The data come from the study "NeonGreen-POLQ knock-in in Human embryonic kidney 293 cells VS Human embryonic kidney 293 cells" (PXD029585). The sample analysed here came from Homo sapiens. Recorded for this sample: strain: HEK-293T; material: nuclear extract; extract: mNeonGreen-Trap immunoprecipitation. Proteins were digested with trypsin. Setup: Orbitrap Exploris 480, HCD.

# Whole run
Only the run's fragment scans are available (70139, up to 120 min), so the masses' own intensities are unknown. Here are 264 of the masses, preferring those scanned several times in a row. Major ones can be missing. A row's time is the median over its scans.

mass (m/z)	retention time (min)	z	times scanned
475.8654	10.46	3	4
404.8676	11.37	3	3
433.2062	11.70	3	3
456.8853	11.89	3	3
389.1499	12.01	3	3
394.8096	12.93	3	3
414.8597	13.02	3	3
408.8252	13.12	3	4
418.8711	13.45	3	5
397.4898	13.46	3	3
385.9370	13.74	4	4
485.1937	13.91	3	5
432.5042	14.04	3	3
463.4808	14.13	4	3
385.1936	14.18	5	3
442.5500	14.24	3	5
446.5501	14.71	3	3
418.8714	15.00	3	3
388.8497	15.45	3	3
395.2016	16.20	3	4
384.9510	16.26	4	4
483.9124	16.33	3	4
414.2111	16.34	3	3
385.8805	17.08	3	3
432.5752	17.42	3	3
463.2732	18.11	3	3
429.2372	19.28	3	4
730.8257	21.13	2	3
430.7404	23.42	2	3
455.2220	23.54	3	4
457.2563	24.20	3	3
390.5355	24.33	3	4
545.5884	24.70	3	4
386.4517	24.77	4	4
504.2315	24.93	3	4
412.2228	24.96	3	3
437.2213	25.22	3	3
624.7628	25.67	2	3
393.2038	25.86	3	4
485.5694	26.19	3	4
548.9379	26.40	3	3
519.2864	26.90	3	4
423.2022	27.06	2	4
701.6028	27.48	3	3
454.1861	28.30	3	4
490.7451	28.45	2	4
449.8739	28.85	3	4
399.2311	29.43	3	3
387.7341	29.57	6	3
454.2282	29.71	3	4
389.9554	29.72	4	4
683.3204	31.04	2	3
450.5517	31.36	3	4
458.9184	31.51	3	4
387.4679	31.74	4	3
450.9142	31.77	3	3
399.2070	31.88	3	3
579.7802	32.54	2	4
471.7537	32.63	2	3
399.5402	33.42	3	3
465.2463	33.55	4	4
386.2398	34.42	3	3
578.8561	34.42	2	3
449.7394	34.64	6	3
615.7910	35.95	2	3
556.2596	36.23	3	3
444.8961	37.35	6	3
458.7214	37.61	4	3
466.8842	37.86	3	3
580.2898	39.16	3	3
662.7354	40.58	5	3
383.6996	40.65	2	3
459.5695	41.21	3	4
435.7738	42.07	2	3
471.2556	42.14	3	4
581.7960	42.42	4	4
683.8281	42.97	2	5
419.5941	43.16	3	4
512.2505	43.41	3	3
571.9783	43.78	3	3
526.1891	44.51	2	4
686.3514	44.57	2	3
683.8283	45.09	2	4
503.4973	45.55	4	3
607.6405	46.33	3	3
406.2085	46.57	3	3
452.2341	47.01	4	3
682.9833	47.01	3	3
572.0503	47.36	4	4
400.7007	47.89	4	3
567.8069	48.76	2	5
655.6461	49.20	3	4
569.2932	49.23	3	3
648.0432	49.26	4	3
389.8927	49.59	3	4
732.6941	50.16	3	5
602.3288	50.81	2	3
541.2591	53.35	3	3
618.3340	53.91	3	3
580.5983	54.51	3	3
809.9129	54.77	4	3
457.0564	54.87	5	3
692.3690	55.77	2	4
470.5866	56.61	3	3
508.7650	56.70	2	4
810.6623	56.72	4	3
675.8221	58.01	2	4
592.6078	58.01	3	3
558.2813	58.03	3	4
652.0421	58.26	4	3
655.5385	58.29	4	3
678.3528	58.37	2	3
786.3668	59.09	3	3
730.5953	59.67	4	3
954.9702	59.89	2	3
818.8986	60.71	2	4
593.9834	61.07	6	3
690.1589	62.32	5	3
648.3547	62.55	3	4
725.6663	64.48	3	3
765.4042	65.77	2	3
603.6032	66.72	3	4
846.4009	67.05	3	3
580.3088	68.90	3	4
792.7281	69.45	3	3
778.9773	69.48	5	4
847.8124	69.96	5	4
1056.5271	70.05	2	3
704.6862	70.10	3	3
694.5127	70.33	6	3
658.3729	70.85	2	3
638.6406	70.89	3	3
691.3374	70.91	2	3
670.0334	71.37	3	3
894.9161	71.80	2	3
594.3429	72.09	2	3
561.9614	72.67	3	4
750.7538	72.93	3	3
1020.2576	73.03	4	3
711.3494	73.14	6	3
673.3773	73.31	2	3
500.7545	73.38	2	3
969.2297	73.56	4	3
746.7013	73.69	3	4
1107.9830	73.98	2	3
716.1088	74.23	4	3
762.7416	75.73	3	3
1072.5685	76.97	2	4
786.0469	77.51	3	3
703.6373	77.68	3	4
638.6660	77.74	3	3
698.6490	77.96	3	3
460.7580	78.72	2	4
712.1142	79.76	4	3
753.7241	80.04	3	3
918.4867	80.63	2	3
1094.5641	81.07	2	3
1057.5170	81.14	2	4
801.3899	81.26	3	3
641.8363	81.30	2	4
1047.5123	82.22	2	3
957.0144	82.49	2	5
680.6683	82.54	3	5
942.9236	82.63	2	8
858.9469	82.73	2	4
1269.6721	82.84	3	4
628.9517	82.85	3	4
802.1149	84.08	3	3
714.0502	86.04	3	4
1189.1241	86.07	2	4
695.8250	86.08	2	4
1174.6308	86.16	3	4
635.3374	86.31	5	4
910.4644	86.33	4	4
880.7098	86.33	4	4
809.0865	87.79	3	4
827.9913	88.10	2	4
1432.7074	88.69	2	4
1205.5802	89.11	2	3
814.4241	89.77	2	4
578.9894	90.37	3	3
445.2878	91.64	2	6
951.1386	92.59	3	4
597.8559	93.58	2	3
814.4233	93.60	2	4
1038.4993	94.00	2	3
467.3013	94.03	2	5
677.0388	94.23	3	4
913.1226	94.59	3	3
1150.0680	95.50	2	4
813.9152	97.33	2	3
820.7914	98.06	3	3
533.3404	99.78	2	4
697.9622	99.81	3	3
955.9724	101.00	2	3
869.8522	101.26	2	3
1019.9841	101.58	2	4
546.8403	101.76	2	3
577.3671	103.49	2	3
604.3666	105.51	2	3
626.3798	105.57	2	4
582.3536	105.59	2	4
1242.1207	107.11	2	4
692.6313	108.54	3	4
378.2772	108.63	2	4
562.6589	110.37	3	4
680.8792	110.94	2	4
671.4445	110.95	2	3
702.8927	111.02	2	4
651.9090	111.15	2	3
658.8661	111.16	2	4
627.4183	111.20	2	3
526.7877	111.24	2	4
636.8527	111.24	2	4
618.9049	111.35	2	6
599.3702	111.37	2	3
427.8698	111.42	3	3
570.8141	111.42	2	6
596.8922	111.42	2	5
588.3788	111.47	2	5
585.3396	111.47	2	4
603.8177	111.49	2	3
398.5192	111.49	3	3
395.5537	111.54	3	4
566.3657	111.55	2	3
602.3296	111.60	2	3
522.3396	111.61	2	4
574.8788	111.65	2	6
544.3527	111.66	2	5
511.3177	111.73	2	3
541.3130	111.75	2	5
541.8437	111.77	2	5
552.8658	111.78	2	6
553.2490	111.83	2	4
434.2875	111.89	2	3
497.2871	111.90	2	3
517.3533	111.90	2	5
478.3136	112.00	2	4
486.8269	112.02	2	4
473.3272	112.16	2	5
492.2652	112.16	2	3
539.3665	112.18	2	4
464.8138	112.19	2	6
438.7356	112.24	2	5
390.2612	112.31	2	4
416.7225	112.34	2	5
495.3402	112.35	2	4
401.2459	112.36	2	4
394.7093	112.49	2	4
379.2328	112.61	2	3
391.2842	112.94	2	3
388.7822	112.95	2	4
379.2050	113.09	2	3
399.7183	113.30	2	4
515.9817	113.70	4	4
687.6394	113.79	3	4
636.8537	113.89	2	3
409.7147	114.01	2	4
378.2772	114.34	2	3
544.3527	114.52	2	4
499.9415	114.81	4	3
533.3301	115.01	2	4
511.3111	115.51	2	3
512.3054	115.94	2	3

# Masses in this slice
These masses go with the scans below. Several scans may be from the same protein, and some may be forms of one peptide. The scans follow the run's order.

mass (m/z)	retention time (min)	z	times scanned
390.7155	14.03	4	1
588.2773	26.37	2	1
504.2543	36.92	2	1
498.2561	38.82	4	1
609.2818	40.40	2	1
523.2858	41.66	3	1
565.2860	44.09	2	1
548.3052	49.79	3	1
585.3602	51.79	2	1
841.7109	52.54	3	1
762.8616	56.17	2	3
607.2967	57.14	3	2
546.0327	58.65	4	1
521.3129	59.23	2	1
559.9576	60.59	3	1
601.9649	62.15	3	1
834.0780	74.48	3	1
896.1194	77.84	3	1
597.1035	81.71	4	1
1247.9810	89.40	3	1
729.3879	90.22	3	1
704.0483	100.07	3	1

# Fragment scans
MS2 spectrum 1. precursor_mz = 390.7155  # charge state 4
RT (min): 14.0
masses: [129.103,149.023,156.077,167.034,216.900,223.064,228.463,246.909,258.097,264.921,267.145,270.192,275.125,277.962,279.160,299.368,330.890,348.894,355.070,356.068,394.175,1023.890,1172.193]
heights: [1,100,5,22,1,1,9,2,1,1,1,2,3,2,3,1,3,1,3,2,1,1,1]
Top candidate: unknown

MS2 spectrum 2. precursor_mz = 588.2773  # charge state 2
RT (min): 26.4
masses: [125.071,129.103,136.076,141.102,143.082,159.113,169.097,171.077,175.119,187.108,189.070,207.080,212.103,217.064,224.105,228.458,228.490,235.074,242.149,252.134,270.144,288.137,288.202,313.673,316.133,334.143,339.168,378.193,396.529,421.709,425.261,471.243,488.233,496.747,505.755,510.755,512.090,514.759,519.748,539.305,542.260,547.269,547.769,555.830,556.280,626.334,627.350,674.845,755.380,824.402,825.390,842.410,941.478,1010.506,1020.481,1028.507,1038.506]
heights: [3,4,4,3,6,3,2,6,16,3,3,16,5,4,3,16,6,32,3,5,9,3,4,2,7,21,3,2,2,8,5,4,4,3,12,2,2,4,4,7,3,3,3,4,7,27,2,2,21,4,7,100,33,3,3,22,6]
Top candidate: M(ox)SPAAAAAGAGER [probable, 90%]
Source protein: Nuclear envelope pore membrane protein POM 121C (POM121C, A8CG34) (or a close relative)
Fragment ions: y_11 = 941.478; b_2 = 235.074; y_12 = 1028.507; y_9-H2O = 755.380; a_2 = 207.080; y_1 = 175.119; y_12-H2O(2+) = 505.755; prec-CH4SO(2+) = 556.280; b_2-CH4SO = 171.077; b_2-H2O = 217.064; y_12(2+) = 514.759; y_11(2+) = 471.243; y_12-H2O = 1010.506; b_4-CH4SO = 339.168; y_9-H2O(2+) = 378.193

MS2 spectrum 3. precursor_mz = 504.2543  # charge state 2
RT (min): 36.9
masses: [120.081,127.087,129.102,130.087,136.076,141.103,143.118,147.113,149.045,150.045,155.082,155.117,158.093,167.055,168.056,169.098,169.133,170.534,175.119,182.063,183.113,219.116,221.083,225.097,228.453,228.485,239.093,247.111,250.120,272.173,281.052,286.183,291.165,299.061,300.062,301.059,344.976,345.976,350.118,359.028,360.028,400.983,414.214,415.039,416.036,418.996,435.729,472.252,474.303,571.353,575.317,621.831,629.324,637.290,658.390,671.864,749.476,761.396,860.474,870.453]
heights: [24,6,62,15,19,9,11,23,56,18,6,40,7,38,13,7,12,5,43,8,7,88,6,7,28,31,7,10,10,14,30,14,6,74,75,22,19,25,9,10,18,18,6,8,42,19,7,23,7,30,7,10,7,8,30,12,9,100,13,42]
Top candidate: M(ox)VCSPVTVR [confident, 99%]
Source protein: Nuclear envelope pore membrane protein POM 121C (POM121C, A8CG34) (or a close relative)
Fragment ions: y_7 = 761.396; a_2 = 219.116; y_1 = 175.119; y_5 = 571.353; y_6 = 658.390; prec-CH4SO(2+) = 472.252; y_5(2+) = 286.183; y_8 = 860.474; b_2 = 247.111; b_3 = 350.118; b_2-CH4SO = 183.113; y_1-NH3 = 158.093; y_4 = 474.303

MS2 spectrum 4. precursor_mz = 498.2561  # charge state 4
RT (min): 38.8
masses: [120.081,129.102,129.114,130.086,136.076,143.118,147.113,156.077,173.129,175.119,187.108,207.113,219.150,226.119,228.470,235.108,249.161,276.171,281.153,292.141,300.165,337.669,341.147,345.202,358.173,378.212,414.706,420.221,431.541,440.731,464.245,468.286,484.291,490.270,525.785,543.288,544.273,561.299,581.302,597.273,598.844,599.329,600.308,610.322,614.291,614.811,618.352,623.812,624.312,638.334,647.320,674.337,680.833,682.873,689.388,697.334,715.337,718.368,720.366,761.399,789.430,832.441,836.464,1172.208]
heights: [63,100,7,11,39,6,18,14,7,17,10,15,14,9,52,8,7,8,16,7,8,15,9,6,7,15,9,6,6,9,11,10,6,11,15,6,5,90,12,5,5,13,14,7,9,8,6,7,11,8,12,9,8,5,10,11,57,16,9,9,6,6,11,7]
Top candidate: TQRVDDPQDVFKPTTSR [confident, 99%]
Source protein: SUN domain-containing protein 1 (SUN1, O94901)
Fragment ions: y_5 = 561.299; F immonium = 120.081; b_6 = 715.337; y_1 = 175.119; y_5(2+) = 281.153; y_9(2+) = 525.785; b_5 = 600.308; y_10-NH3(2+) = 581.302; y_7 = 836.464; b_6-H2O = 697.334; y_4 = 464.245; y_6 = 689.388; internal DPQ = 341.147; y_11(2+) = 638.334; R immonium = 129.114; b_5-NH3(2+) = 292.141; b_6(2+) = 358.173; y_6(2+) = 345.202; y_5-H2O = 543.288; y_5-NH3 = 544.273

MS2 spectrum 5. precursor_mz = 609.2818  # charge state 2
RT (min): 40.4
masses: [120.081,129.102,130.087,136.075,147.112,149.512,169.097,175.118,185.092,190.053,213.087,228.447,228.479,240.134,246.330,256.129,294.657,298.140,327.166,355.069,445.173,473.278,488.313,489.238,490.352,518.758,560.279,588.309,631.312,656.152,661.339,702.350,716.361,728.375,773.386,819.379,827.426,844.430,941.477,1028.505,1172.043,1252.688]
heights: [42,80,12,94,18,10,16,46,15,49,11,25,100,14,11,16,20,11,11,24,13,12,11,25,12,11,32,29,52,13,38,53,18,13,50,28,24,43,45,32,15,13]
Compared with scan 2, this peptide measures about 42.01 Da heavier. Shared peaks include scan 2's y_1, y_11 and y_12.
Top candidate: (ac)-M(ox)SPAAAAAGAGER [confident, 99%]
Source protein: Nuclear envelope pore membrane protein POM 121C (POM121C, A8CG34) (or a close relative)
Fragment ions: y_8 = 702.350; y_7 = 631.312; y_9 = 773.386; b_1 = 190.053; y_1 = 175.118; y_11 = 941.477; y_10 = 844.430; y_6 = 560.279; y_12 = 1028.505; y_5 = 489.238; internal SPA = 256.129; internal PAA = 240.134; b_4 = 445.173; internal SPAA = 327.166; b_2-CH4SO = 213.087

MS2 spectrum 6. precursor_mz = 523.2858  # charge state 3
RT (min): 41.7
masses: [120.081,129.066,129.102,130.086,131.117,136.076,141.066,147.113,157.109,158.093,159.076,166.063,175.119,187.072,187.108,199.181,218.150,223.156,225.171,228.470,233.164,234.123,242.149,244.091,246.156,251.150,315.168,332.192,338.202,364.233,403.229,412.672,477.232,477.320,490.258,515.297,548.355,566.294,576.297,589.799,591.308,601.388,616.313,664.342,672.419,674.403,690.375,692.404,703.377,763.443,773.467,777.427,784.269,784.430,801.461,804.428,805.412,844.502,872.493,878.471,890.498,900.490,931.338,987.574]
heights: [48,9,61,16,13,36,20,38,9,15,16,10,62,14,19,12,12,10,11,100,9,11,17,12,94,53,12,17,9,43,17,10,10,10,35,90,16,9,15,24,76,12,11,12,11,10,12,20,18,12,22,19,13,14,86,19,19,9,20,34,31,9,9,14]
Top candidate: LHILASGADVTSANAK [confident, 99%]
Source protein: Bromodomain adjacent to zinc finger domain protein 1A (BAZ1A, Q9NRL2)
Fragment ions: y_6 = 591.308; y_1-H2O = 129.102; b_2 = 251.150; b_3 = 364.233; y_1 = 147.113; y_5 = 490.258; b_9 = 878.471; b_7 = 692.404; y_8 = 805.412; y_4 = 403.229; y_3 = 332.192; y_1-NH3 = 130.086; b_5 = 548.355; y_7 = 690.375; y_2 = 218.150; b_8 = 763.443; internal GAD = 244.091; y_3-NH3 = 315.168; a_2 = 223.156; b_4 = 477.320; b_7-H2O = 674.403
Another precursor seems to contribute: RLLAFAEAR/2 at m/z 523.81, with y_1 = 175.119; y_2 = 246.156; y_6 = 664.342; b_6 = 672.419; y_7 = 777.427; b_7 = 801.461; b_8 = 872.493

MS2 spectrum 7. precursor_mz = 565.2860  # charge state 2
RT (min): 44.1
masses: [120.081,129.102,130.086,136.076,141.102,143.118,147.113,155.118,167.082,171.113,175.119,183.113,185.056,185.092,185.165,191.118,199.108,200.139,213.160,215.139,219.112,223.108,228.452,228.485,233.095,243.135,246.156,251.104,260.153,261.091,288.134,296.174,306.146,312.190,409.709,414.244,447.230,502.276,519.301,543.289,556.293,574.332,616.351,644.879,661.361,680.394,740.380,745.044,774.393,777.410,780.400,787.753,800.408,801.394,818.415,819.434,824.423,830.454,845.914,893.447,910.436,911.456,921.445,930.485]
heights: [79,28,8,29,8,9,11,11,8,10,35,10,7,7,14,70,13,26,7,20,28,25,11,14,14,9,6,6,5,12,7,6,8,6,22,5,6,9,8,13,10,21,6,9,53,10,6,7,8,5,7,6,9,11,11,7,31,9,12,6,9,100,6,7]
Top candidate: AFSYSSQLAR [confident, 99%]
Source protein: Zinc finger protein 35 (ZNF35, P13682)
Fragment ions: y_8 = 911.456; F immonium = 120.081; a_2 = 191.118; y_6 = 661.361; y_1 = 175.119; y_7 = 824.423; Y immonium = 136.076; b_2 = 219.112; internal SY-CO = 223.108; y_5 = 574.332; b_3 = 306.146; b_3-H2O = 288.134; y_8-H2O = 893.447; y_2 = 246.156; internal SY = 251.104; y_8-H2O(2+) = 447.230

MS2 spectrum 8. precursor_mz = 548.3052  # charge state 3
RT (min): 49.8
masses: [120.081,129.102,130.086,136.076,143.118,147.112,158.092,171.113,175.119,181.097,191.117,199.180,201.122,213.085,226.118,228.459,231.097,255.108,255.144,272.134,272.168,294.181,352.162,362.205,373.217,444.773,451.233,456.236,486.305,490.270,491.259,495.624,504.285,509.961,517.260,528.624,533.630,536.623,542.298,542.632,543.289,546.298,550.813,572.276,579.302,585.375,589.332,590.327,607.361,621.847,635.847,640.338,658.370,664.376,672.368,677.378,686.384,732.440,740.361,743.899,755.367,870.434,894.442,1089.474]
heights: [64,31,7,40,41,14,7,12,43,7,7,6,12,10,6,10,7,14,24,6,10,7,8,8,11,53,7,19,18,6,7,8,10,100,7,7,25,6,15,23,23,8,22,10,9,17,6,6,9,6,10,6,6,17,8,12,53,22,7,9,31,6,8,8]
Top candidate: DRGTLPDRFVITPR [confident, 99%]
Source protein: Nuclear envelope pore membrane protein POM 121C (POM121C, A8CG34)
Fragment ions: y_13(3+) = 509.961; F immonium = 120.081; b_12(2+) = 686.384; y_7(2+) = 444.773; y_1 = 175.119; b_7 = 755.367; y_2-NH3 = 255.144; b_5 = 543.289; prec-NH3(3+) = 542.632; y_6 = 732.440; y_9(2+) = 550.813; b_8(2+) = 456.236; y_4 = 486.305; y_5 = 585.375; prec-H2O(3+) = 542.298; b_2-NH3 = 255.108; b_12-H2O(2+) = 677.378; y_3 = 373.217; y_2 = 272.168; internal PD = 213.085; b_11(2+) = 635.847; y_10(2+) = 607.361; b_10(2+) = 579.302; b_8-NH3 = 894.442; y_1-NH3 = 158.092; b_2 = 272.134; b_6 = 640.338

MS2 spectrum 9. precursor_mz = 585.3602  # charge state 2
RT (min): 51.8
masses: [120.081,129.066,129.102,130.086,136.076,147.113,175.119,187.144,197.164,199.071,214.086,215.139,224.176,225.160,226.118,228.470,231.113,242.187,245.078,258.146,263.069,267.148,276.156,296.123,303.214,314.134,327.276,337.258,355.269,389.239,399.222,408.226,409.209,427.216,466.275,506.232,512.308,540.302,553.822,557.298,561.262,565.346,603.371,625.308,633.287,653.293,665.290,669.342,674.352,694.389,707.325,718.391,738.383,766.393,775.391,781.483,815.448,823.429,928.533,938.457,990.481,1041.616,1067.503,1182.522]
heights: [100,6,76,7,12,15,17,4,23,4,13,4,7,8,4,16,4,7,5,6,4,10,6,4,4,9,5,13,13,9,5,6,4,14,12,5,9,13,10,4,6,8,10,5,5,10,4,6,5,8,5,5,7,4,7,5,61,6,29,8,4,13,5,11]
Top candidate: KLLPDTILEK [confident, 99%]
Source protein: U3 small nucleolar RNA-associated protein NOL7 (NOL7, Q9UMY1)
Fragment ions: y_1-H2O = 129.102; y_7 = 815.448; y_8 = 928.533; y_1 = 147.113; internal LPDT = 427.216; y_9 = 1041.616; b_3-H2O = 337.258; internal PDTIL = 540.302; b_3 = 355.269; y_5 = 603.371; internal PDT = 314.134; y_3 = 389.239; b_9(2+) = 512.308; b_2-NH3 = 225.160; y_1-NH3 = 130.086; b_2 = 242.187; b_2-H2O = 224.176; internal PDTILE = 669.342; y_2 = 276.156; y_7(2+) = 408.226; y_2-H2O = 258.146; y_7-H2O(2+) = 399.222; a_3 = 327.276; y_6 = 718.391; b_7 = 781.483; internal PDT-H2O = 296.123
Another precursor seems to contribute: GAFFM(ox)DEDEEVYKR/3 at m/z 584.59, with b_2 = 129.066; y_1 = 175.119; y_2 = 303.214; y_3 = 466.275; y_4 = 565.346; y_5 = 694.389; y_6 = 823.429; y_7 = 938.457; y_8 = 1067.503; y_9 = 1182.522

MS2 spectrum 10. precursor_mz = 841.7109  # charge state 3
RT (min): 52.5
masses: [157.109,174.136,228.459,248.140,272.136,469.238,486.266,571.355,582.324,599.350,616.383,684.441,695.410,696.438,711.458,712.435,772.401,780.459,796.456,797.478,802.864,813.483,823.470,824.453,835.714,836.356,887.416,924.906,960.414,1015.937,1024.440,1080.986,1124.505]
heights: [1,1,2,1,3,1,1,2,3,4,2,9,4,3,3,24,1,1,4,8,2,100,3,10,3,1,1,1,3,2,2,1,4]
Top candidate: QFSIQAEDERESTDDESNPLGR [probable, 90%]
Source protein: E3 ubiquitin-protein ligase TRIP12 (TRIP12, Q14669)
Fragment ions: y_20(2+) = 1124.505; y_17(2+) = 960.414; prec-H2O(3+) = 835.714; y_18-NH3(2+) = 1015.937; y_18(2+) = 1024.440; y_14(2+) = 802.864; a_2 = 248.140; y_1-H2O = 157.109; y_16(2+) = 924.906; y_7 = 772.401; y_19(2+) = 1080.986; y_8 = 887.416

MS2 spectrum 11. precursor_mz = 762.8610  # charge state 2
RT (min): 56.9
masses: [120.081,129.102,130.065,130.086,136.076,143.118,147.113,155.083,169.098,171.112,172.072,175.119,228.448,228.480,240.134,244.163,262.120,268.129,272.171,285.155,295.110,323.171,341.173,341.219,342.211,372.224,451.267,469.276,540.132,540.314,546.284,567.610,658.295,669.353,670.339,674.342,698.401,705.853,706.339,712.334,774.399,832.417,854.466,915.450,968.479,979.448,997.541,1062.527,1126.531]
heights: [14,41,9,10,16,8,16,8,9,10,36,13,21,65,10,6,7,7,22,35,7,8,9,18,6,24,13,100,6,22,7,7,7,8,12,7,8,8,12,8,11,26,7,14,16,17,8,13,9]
Top candidate: NGLNFM(ox)YEAPPGAK [confident, 99%]
Source protein: Corepressor interacting with RBPJ 1 (CIR1, Q86X95)
Fragment ions: y_5 = 469.276; y_1-H2O = 129.102; b_2 = 172.072; b_3 = 285.155; y_8 = 832.417; y_4 = 372.224; y_6 = 540.314; y_9 = 979.448; Y immonium = 136.076; y_1 = 147.113; F immonium = 120.081; y_10-CH4SO = 1062.527; internal GL = 171.112; y_1-NH3 = 130.086; y_10 = 1126.531; internal AP = 169.098; internal APPG = 323.171; internal GL-CO = 143.118; internal PG = 155.083; y_7 = 669.353; internal NF = 262.120; b_3-NH3 = 268.129; internal FM(ox) = 295.110

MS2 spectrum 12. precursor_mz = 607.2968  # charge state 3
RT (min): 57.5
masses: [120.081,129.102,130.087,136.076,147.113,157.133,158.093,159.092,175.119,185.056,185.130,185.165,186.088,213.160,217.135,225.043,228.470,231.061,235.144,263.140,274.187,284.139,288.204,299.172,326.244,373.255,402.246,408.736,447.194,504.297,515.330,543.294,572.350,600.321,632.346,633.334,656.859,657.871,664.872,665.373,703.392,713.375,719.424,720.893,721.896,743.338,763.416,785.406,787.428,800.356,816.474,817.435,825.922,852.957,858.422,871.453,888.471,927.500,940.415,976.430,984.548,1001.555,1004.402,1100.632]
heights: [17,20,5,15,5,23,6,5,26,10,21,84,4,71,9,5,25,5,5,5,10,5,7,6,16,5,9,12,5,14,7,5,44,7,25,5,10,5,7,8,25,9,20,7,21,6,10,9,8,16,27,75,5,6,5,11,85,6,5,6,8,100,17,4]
Top candidate: DDM(ox)NIRDQPFGIQVR [confident, 99%]
Source protein: Corepressor interacting with RBPJ 1 (CIR1, Q86X95)
Fragment ions: y_5 = 572.350; y_7 = 816.474; y_1 = 175.119; y_12(2+) = 721.896; y_6 = 719.424; b_8 = 1004.402; F immonium = 120.081; y_7(2+) = 408.736; y_2 = 274.187; y_3 = 402.246; y_12-NH3(2+) = 713.375; y_11(2+) M+1 = 665.373; y_11(2+) = 664.872; y_4 = 515.330; internal GIQ = 299.172; y_8-NH3 = 927.500; y_1-NH3 = 158.093; b_2 = 231.061; b_8-CH4SO = 940.415; internal PFGIQ = 543.294
Another precursor seems to contribute: LVLGQMVQAVR/2 at m/z 607.36, with b_2 = 213.160; b_3 = 326.244; y_6 = 703.392; y_8 = 888.471; y_9 = 1001.555

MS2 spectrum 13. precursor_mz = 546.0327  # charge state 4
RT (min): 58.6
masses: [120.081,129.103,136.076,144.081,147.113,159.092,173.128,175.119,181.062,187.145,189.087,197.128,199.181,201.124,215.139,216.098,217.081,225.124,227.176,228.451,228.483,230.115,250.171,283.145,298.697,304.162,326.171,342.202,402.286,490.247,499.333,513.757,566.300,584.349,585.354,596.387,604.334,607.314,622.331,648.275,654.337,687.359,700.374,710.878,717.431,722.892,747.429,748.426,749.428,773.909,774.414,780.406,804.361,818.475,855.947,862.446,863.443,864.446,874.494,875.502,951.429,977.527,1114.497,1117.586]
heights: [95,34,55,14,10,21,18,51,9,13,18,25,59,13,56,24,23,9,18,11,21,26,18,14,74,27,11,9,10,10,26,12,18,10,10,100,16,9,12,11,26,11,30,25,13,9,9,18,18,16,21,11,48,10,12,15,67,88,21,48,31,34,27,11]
Top candidate: ELTQYFGVNDRFDPPVKR [probable, 90%]
Source protein: Protein FAM204A (FAM204A, Q9H8W3)
Fragment ions: y_5 = 596.387; F immonium = 120.081; y_5(2+) = 298.697; a_2 = 215.139; Y immonium = 136.076; y_1 = 175.119; y_12(2+) = 700.374; y_4 = 499.333; y_13(2+) M+1 = 774.414; y_4(2+) = 250.171; y_13(2+) = 773.909; y_10(2+) = 622.331; b_3-H2O = 326.171; y_3 = 402.286; b_2-H2O = 225.124

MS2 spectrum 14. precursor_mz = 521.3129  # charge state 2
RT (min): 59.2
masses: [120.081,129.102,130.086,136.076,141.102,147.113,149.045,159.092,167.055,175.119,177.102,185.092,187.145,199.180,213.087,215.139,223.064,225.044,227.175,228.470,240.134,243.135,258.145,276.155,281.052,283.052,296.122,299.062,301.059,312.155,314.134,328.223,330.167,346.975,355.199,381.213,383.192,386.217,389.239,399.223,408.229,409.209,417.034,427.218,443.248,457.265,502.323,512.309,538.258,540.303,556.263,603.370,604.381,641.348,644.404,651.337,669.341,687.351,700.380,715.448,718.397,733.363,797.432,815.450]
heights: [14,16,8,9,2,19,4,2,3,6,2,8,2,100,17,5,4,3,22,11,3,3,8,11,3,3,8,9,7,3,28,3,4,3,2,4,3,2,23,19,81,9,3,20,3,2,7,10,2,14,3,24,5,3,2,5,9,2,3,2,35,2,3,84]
Compared with scan 9, the neutral mass is about 128.09 Da lighter. Shared peaks include scan 9's y_1, y_2, y_3, y_5, y_6, y_7 and y_7(2+). Shifted by that mass: that scan's b_3 to 227.175 (b_2 here).
Top candidate: LLPDTILEK [confident, 99%]
Source protein: U3 small nucleolar RNA-associated protein NOL7 (NOL7, Q9UMY1)
Fragment ions: a_2 = 199.180; y_7 = 815.450; y_7(2+) = 408.229; y_6 = 718.397; internal PDT = 314.134; y_5 = 603.370; y_3 = 389.239; b_2 = 227.175; internal LPDT = 427.218; y_7-H2O(2+) = 399.223; y_1 = 147.113; internal PD = 213.087; y_1-H2O = 129.102; b_5 = 540.303; y_2 = 276.155; prec-H2O(2+) = 512.309; internal PDTILE = 669.341; internal PD-CO = 185.092; y_1-NH3 = 130.086; internal PDT-H2O = 296.122; y_2-H2O = 258.145; y_4 = 502.323; internal TI = 215.139; internal DTI = 330.167; internal LE = 243.135; y_6-H2O = 700.380; y_7-H2O = 797.432; internal DTI-H2O = 312.155; internal DTIL = 443.248; internal TIL = 328.223; internal TILE = 457.265; internal TI-CO = 187.145

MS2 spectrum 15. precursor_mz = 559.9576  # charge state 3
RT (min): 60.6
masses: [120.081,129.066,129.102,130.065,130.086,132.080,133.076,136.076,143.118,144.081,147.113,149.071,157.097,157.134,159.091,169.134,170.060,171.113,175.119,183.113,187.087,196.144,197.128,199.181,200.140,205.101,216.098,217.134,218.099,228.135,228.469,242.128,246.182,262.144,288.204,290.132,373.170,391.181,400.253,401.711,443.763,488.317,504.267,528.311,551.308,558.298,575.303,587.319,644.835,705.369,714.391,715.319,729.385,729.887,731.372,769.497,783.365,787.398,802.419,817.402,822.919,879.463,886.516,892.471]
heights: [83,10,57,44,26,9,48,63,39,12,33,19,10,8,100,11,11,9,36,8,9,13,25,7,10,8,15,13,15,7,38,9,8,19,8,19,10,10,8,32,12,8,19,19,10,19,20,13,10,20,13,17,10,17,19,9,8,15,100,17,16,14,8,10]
Top candidate: KASLQWFNQALEDK [confident, 99%]
Source protein: Nuclear envelope pore membrane protein POM 121C (POM121C, A8CG34) (or a close relative)
Fragment ions: W immonium = 159.091; F immonium = 120.081; y_1-H2O = 129.102; y_1 = 147.113; y_1-NH3 = 130.086; y_5 = 575.303; y_4 = 504.267; b_5 = 528.311; y_2 = 262.144; y_7 = 817.402; b_6 = 714.391; y_3-H2O = 373.170; b_2 = 200.140; y_3 = 391.181; y_3-H2O(2+) = 187.087; b_2-NH3 = 183.113; b_4 = 400.253

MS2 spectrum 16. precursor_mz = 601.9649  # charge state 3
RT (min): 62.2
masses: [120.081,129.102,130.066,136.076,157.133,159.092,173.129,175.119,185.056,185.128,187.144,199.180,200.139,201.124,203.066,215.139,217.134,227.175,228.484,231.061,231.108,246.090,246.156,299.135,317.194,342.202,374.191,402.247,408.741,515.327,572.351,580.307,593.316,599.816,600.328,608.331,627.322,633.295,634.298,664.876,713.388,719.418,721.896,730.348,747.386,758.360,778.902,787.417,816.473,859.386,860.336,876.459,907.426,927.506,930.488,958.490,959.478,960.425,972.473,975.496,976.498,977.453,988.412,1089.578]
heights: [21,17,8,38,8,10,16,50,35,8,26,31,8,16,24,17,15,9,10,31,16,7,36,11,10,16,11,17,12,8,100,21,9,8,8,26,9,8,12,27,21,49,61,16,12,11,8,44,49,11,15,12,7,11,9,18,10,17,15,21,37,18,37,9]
Against scan 12, the neutral mass is about 16.00 Da lighter. Shared peaks include scan 12's y_3, y_4, y_5, y_6, y_7, y_7(2+), y_11(2+) and y_12(2+). Moved by the same mass: that scan's b_8 to 988.412.
Top candidate: DDMNIRDQPFGIQVR [confident, 99%]
Source protein: Corepressor interacting with RBPJ 1 (CIR1, Q86X95)
Fragment ions: y_5 = 572.351; y_12(2+) = 721.896; y_1 = 175.119; y_6 = 719.418; y_7 = 816.473; y_13(2+) = 787.417; b_8 = 988.412; b_2 = 231.061; y_11(2+) = 664.876; y_10(2+) = 608.331; a_2 = 203.066; F immonium = 120.081; y_12-NH3(2+) = 713.388; a_8 = 960.425; y_3 = 402.247; y_7(2+) = 408.741; y_8-NH3 = 927.506; y_13-NH3(2+) = 778.902; y_10-NH3(2+) = 599.816; y_4 = 515.327; internal MN = 246.090

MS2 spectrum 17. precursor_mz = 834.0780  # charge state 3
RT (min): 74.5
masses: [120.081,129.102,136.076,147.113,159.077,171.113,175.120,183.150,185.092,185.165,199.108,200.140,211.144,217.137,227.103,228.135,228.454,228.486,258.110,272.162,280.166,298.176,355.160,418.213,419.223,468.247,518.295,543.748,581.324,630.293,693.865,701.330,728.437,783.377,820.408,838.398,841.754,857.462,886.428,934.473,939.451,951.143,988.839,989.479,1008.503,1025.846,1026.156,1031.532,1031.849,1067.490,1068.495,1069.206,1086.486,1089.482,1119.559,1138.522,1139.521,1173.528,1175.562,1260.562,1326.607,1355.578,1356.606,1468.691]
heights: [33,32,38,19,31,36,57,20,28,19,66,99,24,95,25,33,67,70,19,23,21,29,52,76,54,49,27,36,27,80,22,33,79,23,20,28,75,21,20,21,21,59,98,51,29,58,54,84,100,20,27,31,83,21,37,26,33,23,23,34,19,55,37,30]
Top candidate: SAIPEQIISSTLSSPSSNAPDPCAK [probable, 90%]
Source protein: Nuclear envelope pore membrane protein POM 121C (POM121C, A8CG34) (or a close relative)
Fragment ions: y_2-H2O = 200.140; y_11 = 1086.486; y_6 = 630.293; y_4 = 418.213; y_14-NH3 = 1356.606; y_11(2+) = 543.748; y_13 = 1260.562; y_7 = 701.330; y_1-H2O = 129.102; b_2 = 159.077; y_11-H2O = 1068.495; y_12 = 1173.528; b_3 = 272.162; y_1 = 147.113

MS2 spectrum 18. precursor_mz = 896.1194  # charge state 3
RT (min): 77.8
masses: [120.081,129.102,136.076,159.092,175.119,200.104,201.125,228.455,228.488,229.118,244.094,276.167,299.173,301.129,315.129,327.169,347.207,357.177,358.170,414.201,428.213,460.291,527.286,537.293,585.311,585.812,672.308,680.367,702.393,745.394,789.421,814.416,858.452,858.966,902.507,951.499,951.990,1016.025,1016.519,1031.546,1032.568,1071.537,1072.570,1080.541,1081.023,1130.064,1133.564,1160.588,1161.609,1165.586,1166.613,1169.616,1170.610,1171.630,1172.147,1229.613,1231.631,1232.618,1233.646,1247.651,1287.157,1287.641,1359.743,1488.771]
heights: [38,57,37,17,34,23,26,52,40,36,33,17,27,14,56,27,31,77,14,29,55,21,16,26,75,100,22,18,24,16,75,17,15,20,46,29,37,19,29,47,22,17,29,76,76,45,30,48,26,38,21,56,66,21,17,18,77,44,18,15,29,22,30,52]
Top candidate: IDQAVEEWNIEKAEELSNQLATR [confident, 99%]
Source protein: Protein FAM204A (FAM204A, Q9H8W3)
Fragment ions: y_11 = 1231.631; b_3 = 357.177; y_18(2+) = 1080.541; y_7 = 789.421; internal DQA = 315.129; b_4 = 428.213; y_13 = 1488.771; y_10 = 1160.588; y_9 = 1031.546; y_8 = 902.507; y_19(2+) = 1130.064; y_20(2+) = 1165.586; b_2 = 229.118; y_1 = 175.119; internal DQ = 244.094; y_3 = 347.207; y_12 = 1359.743; y_17(2+) M+1 = 1016.519; internal DQAV = 414.201; y_16(2+) = 951.499; internal QAV = 299.173; a_2 = 201.125; y_6 = 702.393; internal QA = 200.104; y_4 = 460.291; y_17(2+) = 1016.025; y_12(2+) = 680.367; y_21(2+) = 1229.613; W immonium = 159.092; y_2 = 276.167; y_18-H2O(2+) = 1071.537; b_5 = 527.286; y_15(2+) = 858.452; internal WN = 301.129

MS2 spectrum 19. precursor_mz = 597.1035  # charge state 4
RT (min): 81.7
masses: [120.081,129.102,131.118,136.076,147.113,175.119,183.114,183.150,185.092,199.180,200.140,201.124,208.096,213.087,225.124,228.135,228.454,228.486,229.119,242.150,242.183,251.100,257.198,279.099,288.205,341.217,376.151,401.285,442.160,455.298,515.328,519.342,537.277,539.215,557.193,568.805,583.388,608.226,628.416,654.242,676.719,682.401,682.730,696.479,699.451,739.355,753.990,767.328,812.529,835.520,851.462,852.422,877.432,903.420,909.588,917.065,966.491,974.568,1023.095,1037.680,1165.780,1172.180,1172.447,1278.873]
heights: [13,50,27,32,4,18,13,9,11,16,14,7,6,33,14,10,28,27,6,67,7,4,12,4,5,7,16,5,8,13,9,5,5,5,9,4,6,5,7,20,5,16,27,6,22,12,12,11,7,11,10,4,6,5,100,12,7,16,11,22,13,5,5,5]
Top candidate: IQVPDYYDIIKKPIALNIIR [confident, 99%]
Source protein: Bromodomain adjacent to zinc finger domain protein 1A (BAZ1A, Q9NRL2)
Fragment ions: y_8 = 909.588; b_2 = 242.150; internal PD = 213.087; Y immonium = 136.076; y_17(3+) M+1 = 682.730; y_6 = 699.451; y_9 = 1037.680; internal PDYYD = 654.242; y_1 = 175.119; internal PDY = 376.151; y_17(3+) = 682.401; y_16(2+) = 974.568; b_2-NH3 = 225.124; internal QV-CO = 200.140; y_8(2+) = 455.298; y_10 = 1165.780; internal KK = 257.198; y_15(2+) = 917.065; y_13(2+) = 753.990; internal PDYYDI = 767.328; y_14(2+) = 835.520; y_17(2+) = 1023.095; internal PD-CO = 185.092; internal QV = 228.135; y_4 = 515.328; internal DYY = 442.160; y_5 = 628.416; y_7 = 812.529; internal DI-CO = 201.124; b_3 = 341.217; y_10(2+) = 583.388; y_12(2+) = 696.479; internal DI = 229.119; y_2 = 288.205; y_11 = 1278.873; y_9(2+) = 519.342; internal PDYY = 539.215; y_3 = 401.285; internal DY = 279.099

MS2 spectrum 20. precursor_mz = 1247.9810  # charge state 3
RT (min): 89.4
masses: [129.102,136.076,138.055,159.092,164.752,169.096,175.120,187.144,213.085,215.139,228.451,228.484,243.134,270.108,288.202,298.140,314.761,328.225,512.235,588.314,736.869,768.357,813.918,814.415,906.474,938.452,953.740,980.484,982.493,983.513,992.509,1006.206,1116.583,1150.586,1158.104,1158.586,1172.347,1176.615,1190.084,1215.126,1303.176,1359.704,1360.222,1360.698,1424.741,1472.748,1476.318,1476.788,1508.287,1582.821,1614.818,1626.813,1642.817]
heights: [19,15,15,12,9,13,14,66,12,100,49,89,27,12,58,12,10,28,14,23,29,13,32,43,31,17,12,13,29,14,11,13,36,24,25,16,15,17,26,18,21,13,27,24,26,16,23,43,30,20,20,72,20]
Top candidate: TLLEGPDPAELLLM(ox)GSYLGKPGPPQPAPAPEGQDLR as its M+1 isotope [probable, 90%]
Source protein: Nuclear envelope pore membrane protein POM 121C (POM121C, A8CG34)
Fragment ions: b_2 = 215.139; y_16 = 1626.813; a_2 = 187.144; y_2 = 288.202; y_7 = 814.415; y_22(2+) = 1116.583; y_16(2+) = 813.918; y_18(2+) = 906.474; y_29(2+) = 1508.287; y_14(2+) = 736.869; y_9 = 982.493; b_3 = 328.225; internal LE = 243.134; y_23(2+) = 1190.084; y_11 = 1150.586; y_5 = 588.314; y_25(2+) = 1303.176; y_32(2+) = 1642.817; y_14 = 1472.748; Y immonium = 136.076; y_1 = 175.120; y_26(2+) = 1359.704; internal PA = 169.096; internal PAE = 298.140; internal PD = 213.085; internal GPD = 270.108

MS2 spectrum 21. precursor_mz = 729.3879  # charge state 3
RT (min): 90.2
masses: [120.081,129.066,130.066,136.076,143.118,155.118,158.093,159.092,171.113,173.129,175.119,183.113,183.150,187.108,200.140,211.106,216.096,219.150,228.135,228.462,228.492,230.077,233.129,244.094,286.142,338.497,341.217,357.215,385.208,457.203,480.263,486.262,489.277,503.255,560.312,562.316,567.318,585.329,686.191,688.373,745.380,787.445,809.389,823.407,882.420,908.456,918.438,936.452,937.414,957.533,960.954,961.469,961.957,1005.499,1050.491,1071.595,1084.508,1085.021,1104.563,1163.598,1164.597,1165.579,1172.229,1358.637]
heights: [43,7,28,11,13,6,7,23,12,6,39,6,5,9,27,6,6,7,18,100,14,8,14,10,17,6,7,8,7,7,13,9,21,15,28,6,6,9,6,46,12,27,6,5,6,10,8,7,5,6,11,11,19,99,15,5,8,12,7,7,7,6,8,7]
Top candidate: VADVVTPLWTVPYAEQLER [confident, 99%]
Source protein: tRNA (uracil-5-)-methyltransferase homolog A (TRMT2A, Q8IZ69)
Fragment ions: y_8 = 1005.499; y_1 = 175.119; W immonium = 159.092; b_3 = 286.142; y_8(2+) = 503.255; a_2 = 143.118; b_2 = 171.113; y_6 = 745.380; Y immonium = 136.076; y_7 = 908.456; b_6 = 585.329; a_4 = 357.215; y_1-NH3 = 158.093; y_9 = 1104.563; b_4 = 385.208; b_6-H2O = 567.318

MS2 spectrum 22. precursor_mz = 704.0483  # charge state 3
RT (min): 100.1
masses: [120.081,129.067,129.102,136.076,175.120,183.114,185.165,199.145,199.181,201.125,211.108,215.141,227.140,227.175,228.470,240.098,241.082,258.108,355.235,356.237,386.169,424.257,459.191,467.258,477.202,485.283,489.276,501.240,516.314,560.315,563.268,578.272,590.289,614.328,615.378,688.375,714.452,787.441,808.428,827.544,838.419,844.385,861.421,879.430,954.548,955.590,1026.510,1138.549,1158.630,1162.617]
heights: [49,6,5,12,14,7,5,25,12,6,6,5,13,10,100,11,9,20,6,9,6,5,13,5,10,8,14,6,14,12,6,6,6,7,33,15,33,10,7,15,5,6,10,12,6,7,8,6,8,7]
Top candidate: QGGVHELSAFEQLVVELVR [probable, 90%]
Source protein: Bromodomain adjacent to zinc finger domain protein 1A (BAZ1A, Q9NRL2)
Fragment ions: F immonium = 120.081; y_5 = 615.378; y_6 = 714.452; y_7 = 827.544; y_4 = 516.314; y_1 = 175.120; b_9 = 879.430; b_9-H2O = 861.421; b_10 = 1026.510; y_8 = 955.590; b_11(2+) = 578.272

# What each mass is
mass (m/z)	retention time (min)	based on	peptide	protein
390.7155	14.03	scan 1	not assigned	-
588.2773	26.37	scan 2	M(ox)SPAAAAAGAGER	POM121C (or a close relative)
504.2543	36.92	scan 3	M(ox)VCSPVTVR	POM121C (or a close relative)
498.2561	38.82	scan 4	TQRVDDPQDVFKPTTSR	SUN1
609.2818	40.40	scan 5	(ac)-M(ox)SPAAAAAGAGER	POM121C (or a close relative)
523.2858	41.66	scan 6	LHILASGADVTSANAK	BAZ1A
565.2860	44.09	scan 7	AFSYSSQLAR	ZNF35
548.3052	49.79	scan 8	DRGTLPDRFVITPR	POM121C
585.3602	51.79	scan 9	KLLPDTILEK	NOL7
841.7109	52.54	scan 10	QFSIQAEDERESTDDESNPLGR	TRIP12
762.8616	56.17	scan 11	NGLNFM(ox)YEAPPGAK	CIR1
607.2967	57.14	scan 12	DDM(ox)NIRDQPFGIQVR	CIR1
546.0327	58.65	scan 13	ELTQYFGVNDRFDPPVKR	FAM204A
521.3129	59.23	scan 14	LLPDTILEK	NOL7
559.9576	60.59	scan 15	KASLQWFNQALEDK	POM121C (or a close relative)
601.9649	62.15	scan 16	DDMNIRDQPFGIQVR	CIR1
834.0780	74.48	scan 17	SAIPEQIISSTLSSPSSNAPDPCAK	POM121C (or a close relative)
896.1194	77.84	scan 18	IDQAVEEWNIEKAEELSNQLATR	FAM204A
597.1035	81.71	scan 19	IQVPDYYDIIKKPIALNIIR	BAZ1A
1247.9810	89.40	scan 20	TLLEGPDPAELLLM(ox)GSYLGKPGPPQPAPAPEGQDLR as its M+1 isotope	POM121C
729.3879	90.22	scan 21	VADVVTPLWTVPYAEQLER	TRMT2A
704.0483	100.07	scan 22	QGGVHELSAFEQLVVELVR	BAZ1A

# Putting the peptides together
- Scans 2, 3, 5, 8, 15, 17 and 20: 6 peptides of Nuclear envelope pore membrane protein POM 121C (POM121C, A8CG34). These scans cover residues 1-13, 111-146, 193-206, 243-251, 262-286 and 518-531 of its 1229 residues. 4 of the peptides could also come from a close relative.
- Scans 6, 19 and 22: 3 peptides of Bromodomain adjacent to zinc finger domain protein 1A (BAZ1A, Q9NRL2). These scans cover residues 555-570, 1429-1447 and 1461-1480 of its 1556 residues.
- Scans 9 and 14: 2 peptides of U3 small nucleolar RNA-associated protein NOL7 (NOL7, Q9UMY1). These scans cover residues 112-121 of its 257 residues.
- Scans 11, 12 and 16: 2 peptides of Corepressor interacting with RBPJ 1 (CIR1, Q86X95). These scans cover residues 66-79 and 110-124 of its 450 residues.
- Scans 13 and 18: 2 peptides of Protein FAM204A (FAM204A, Q9H8W3). These scans cover residues 129-146 and 158-180 of its 233 residues.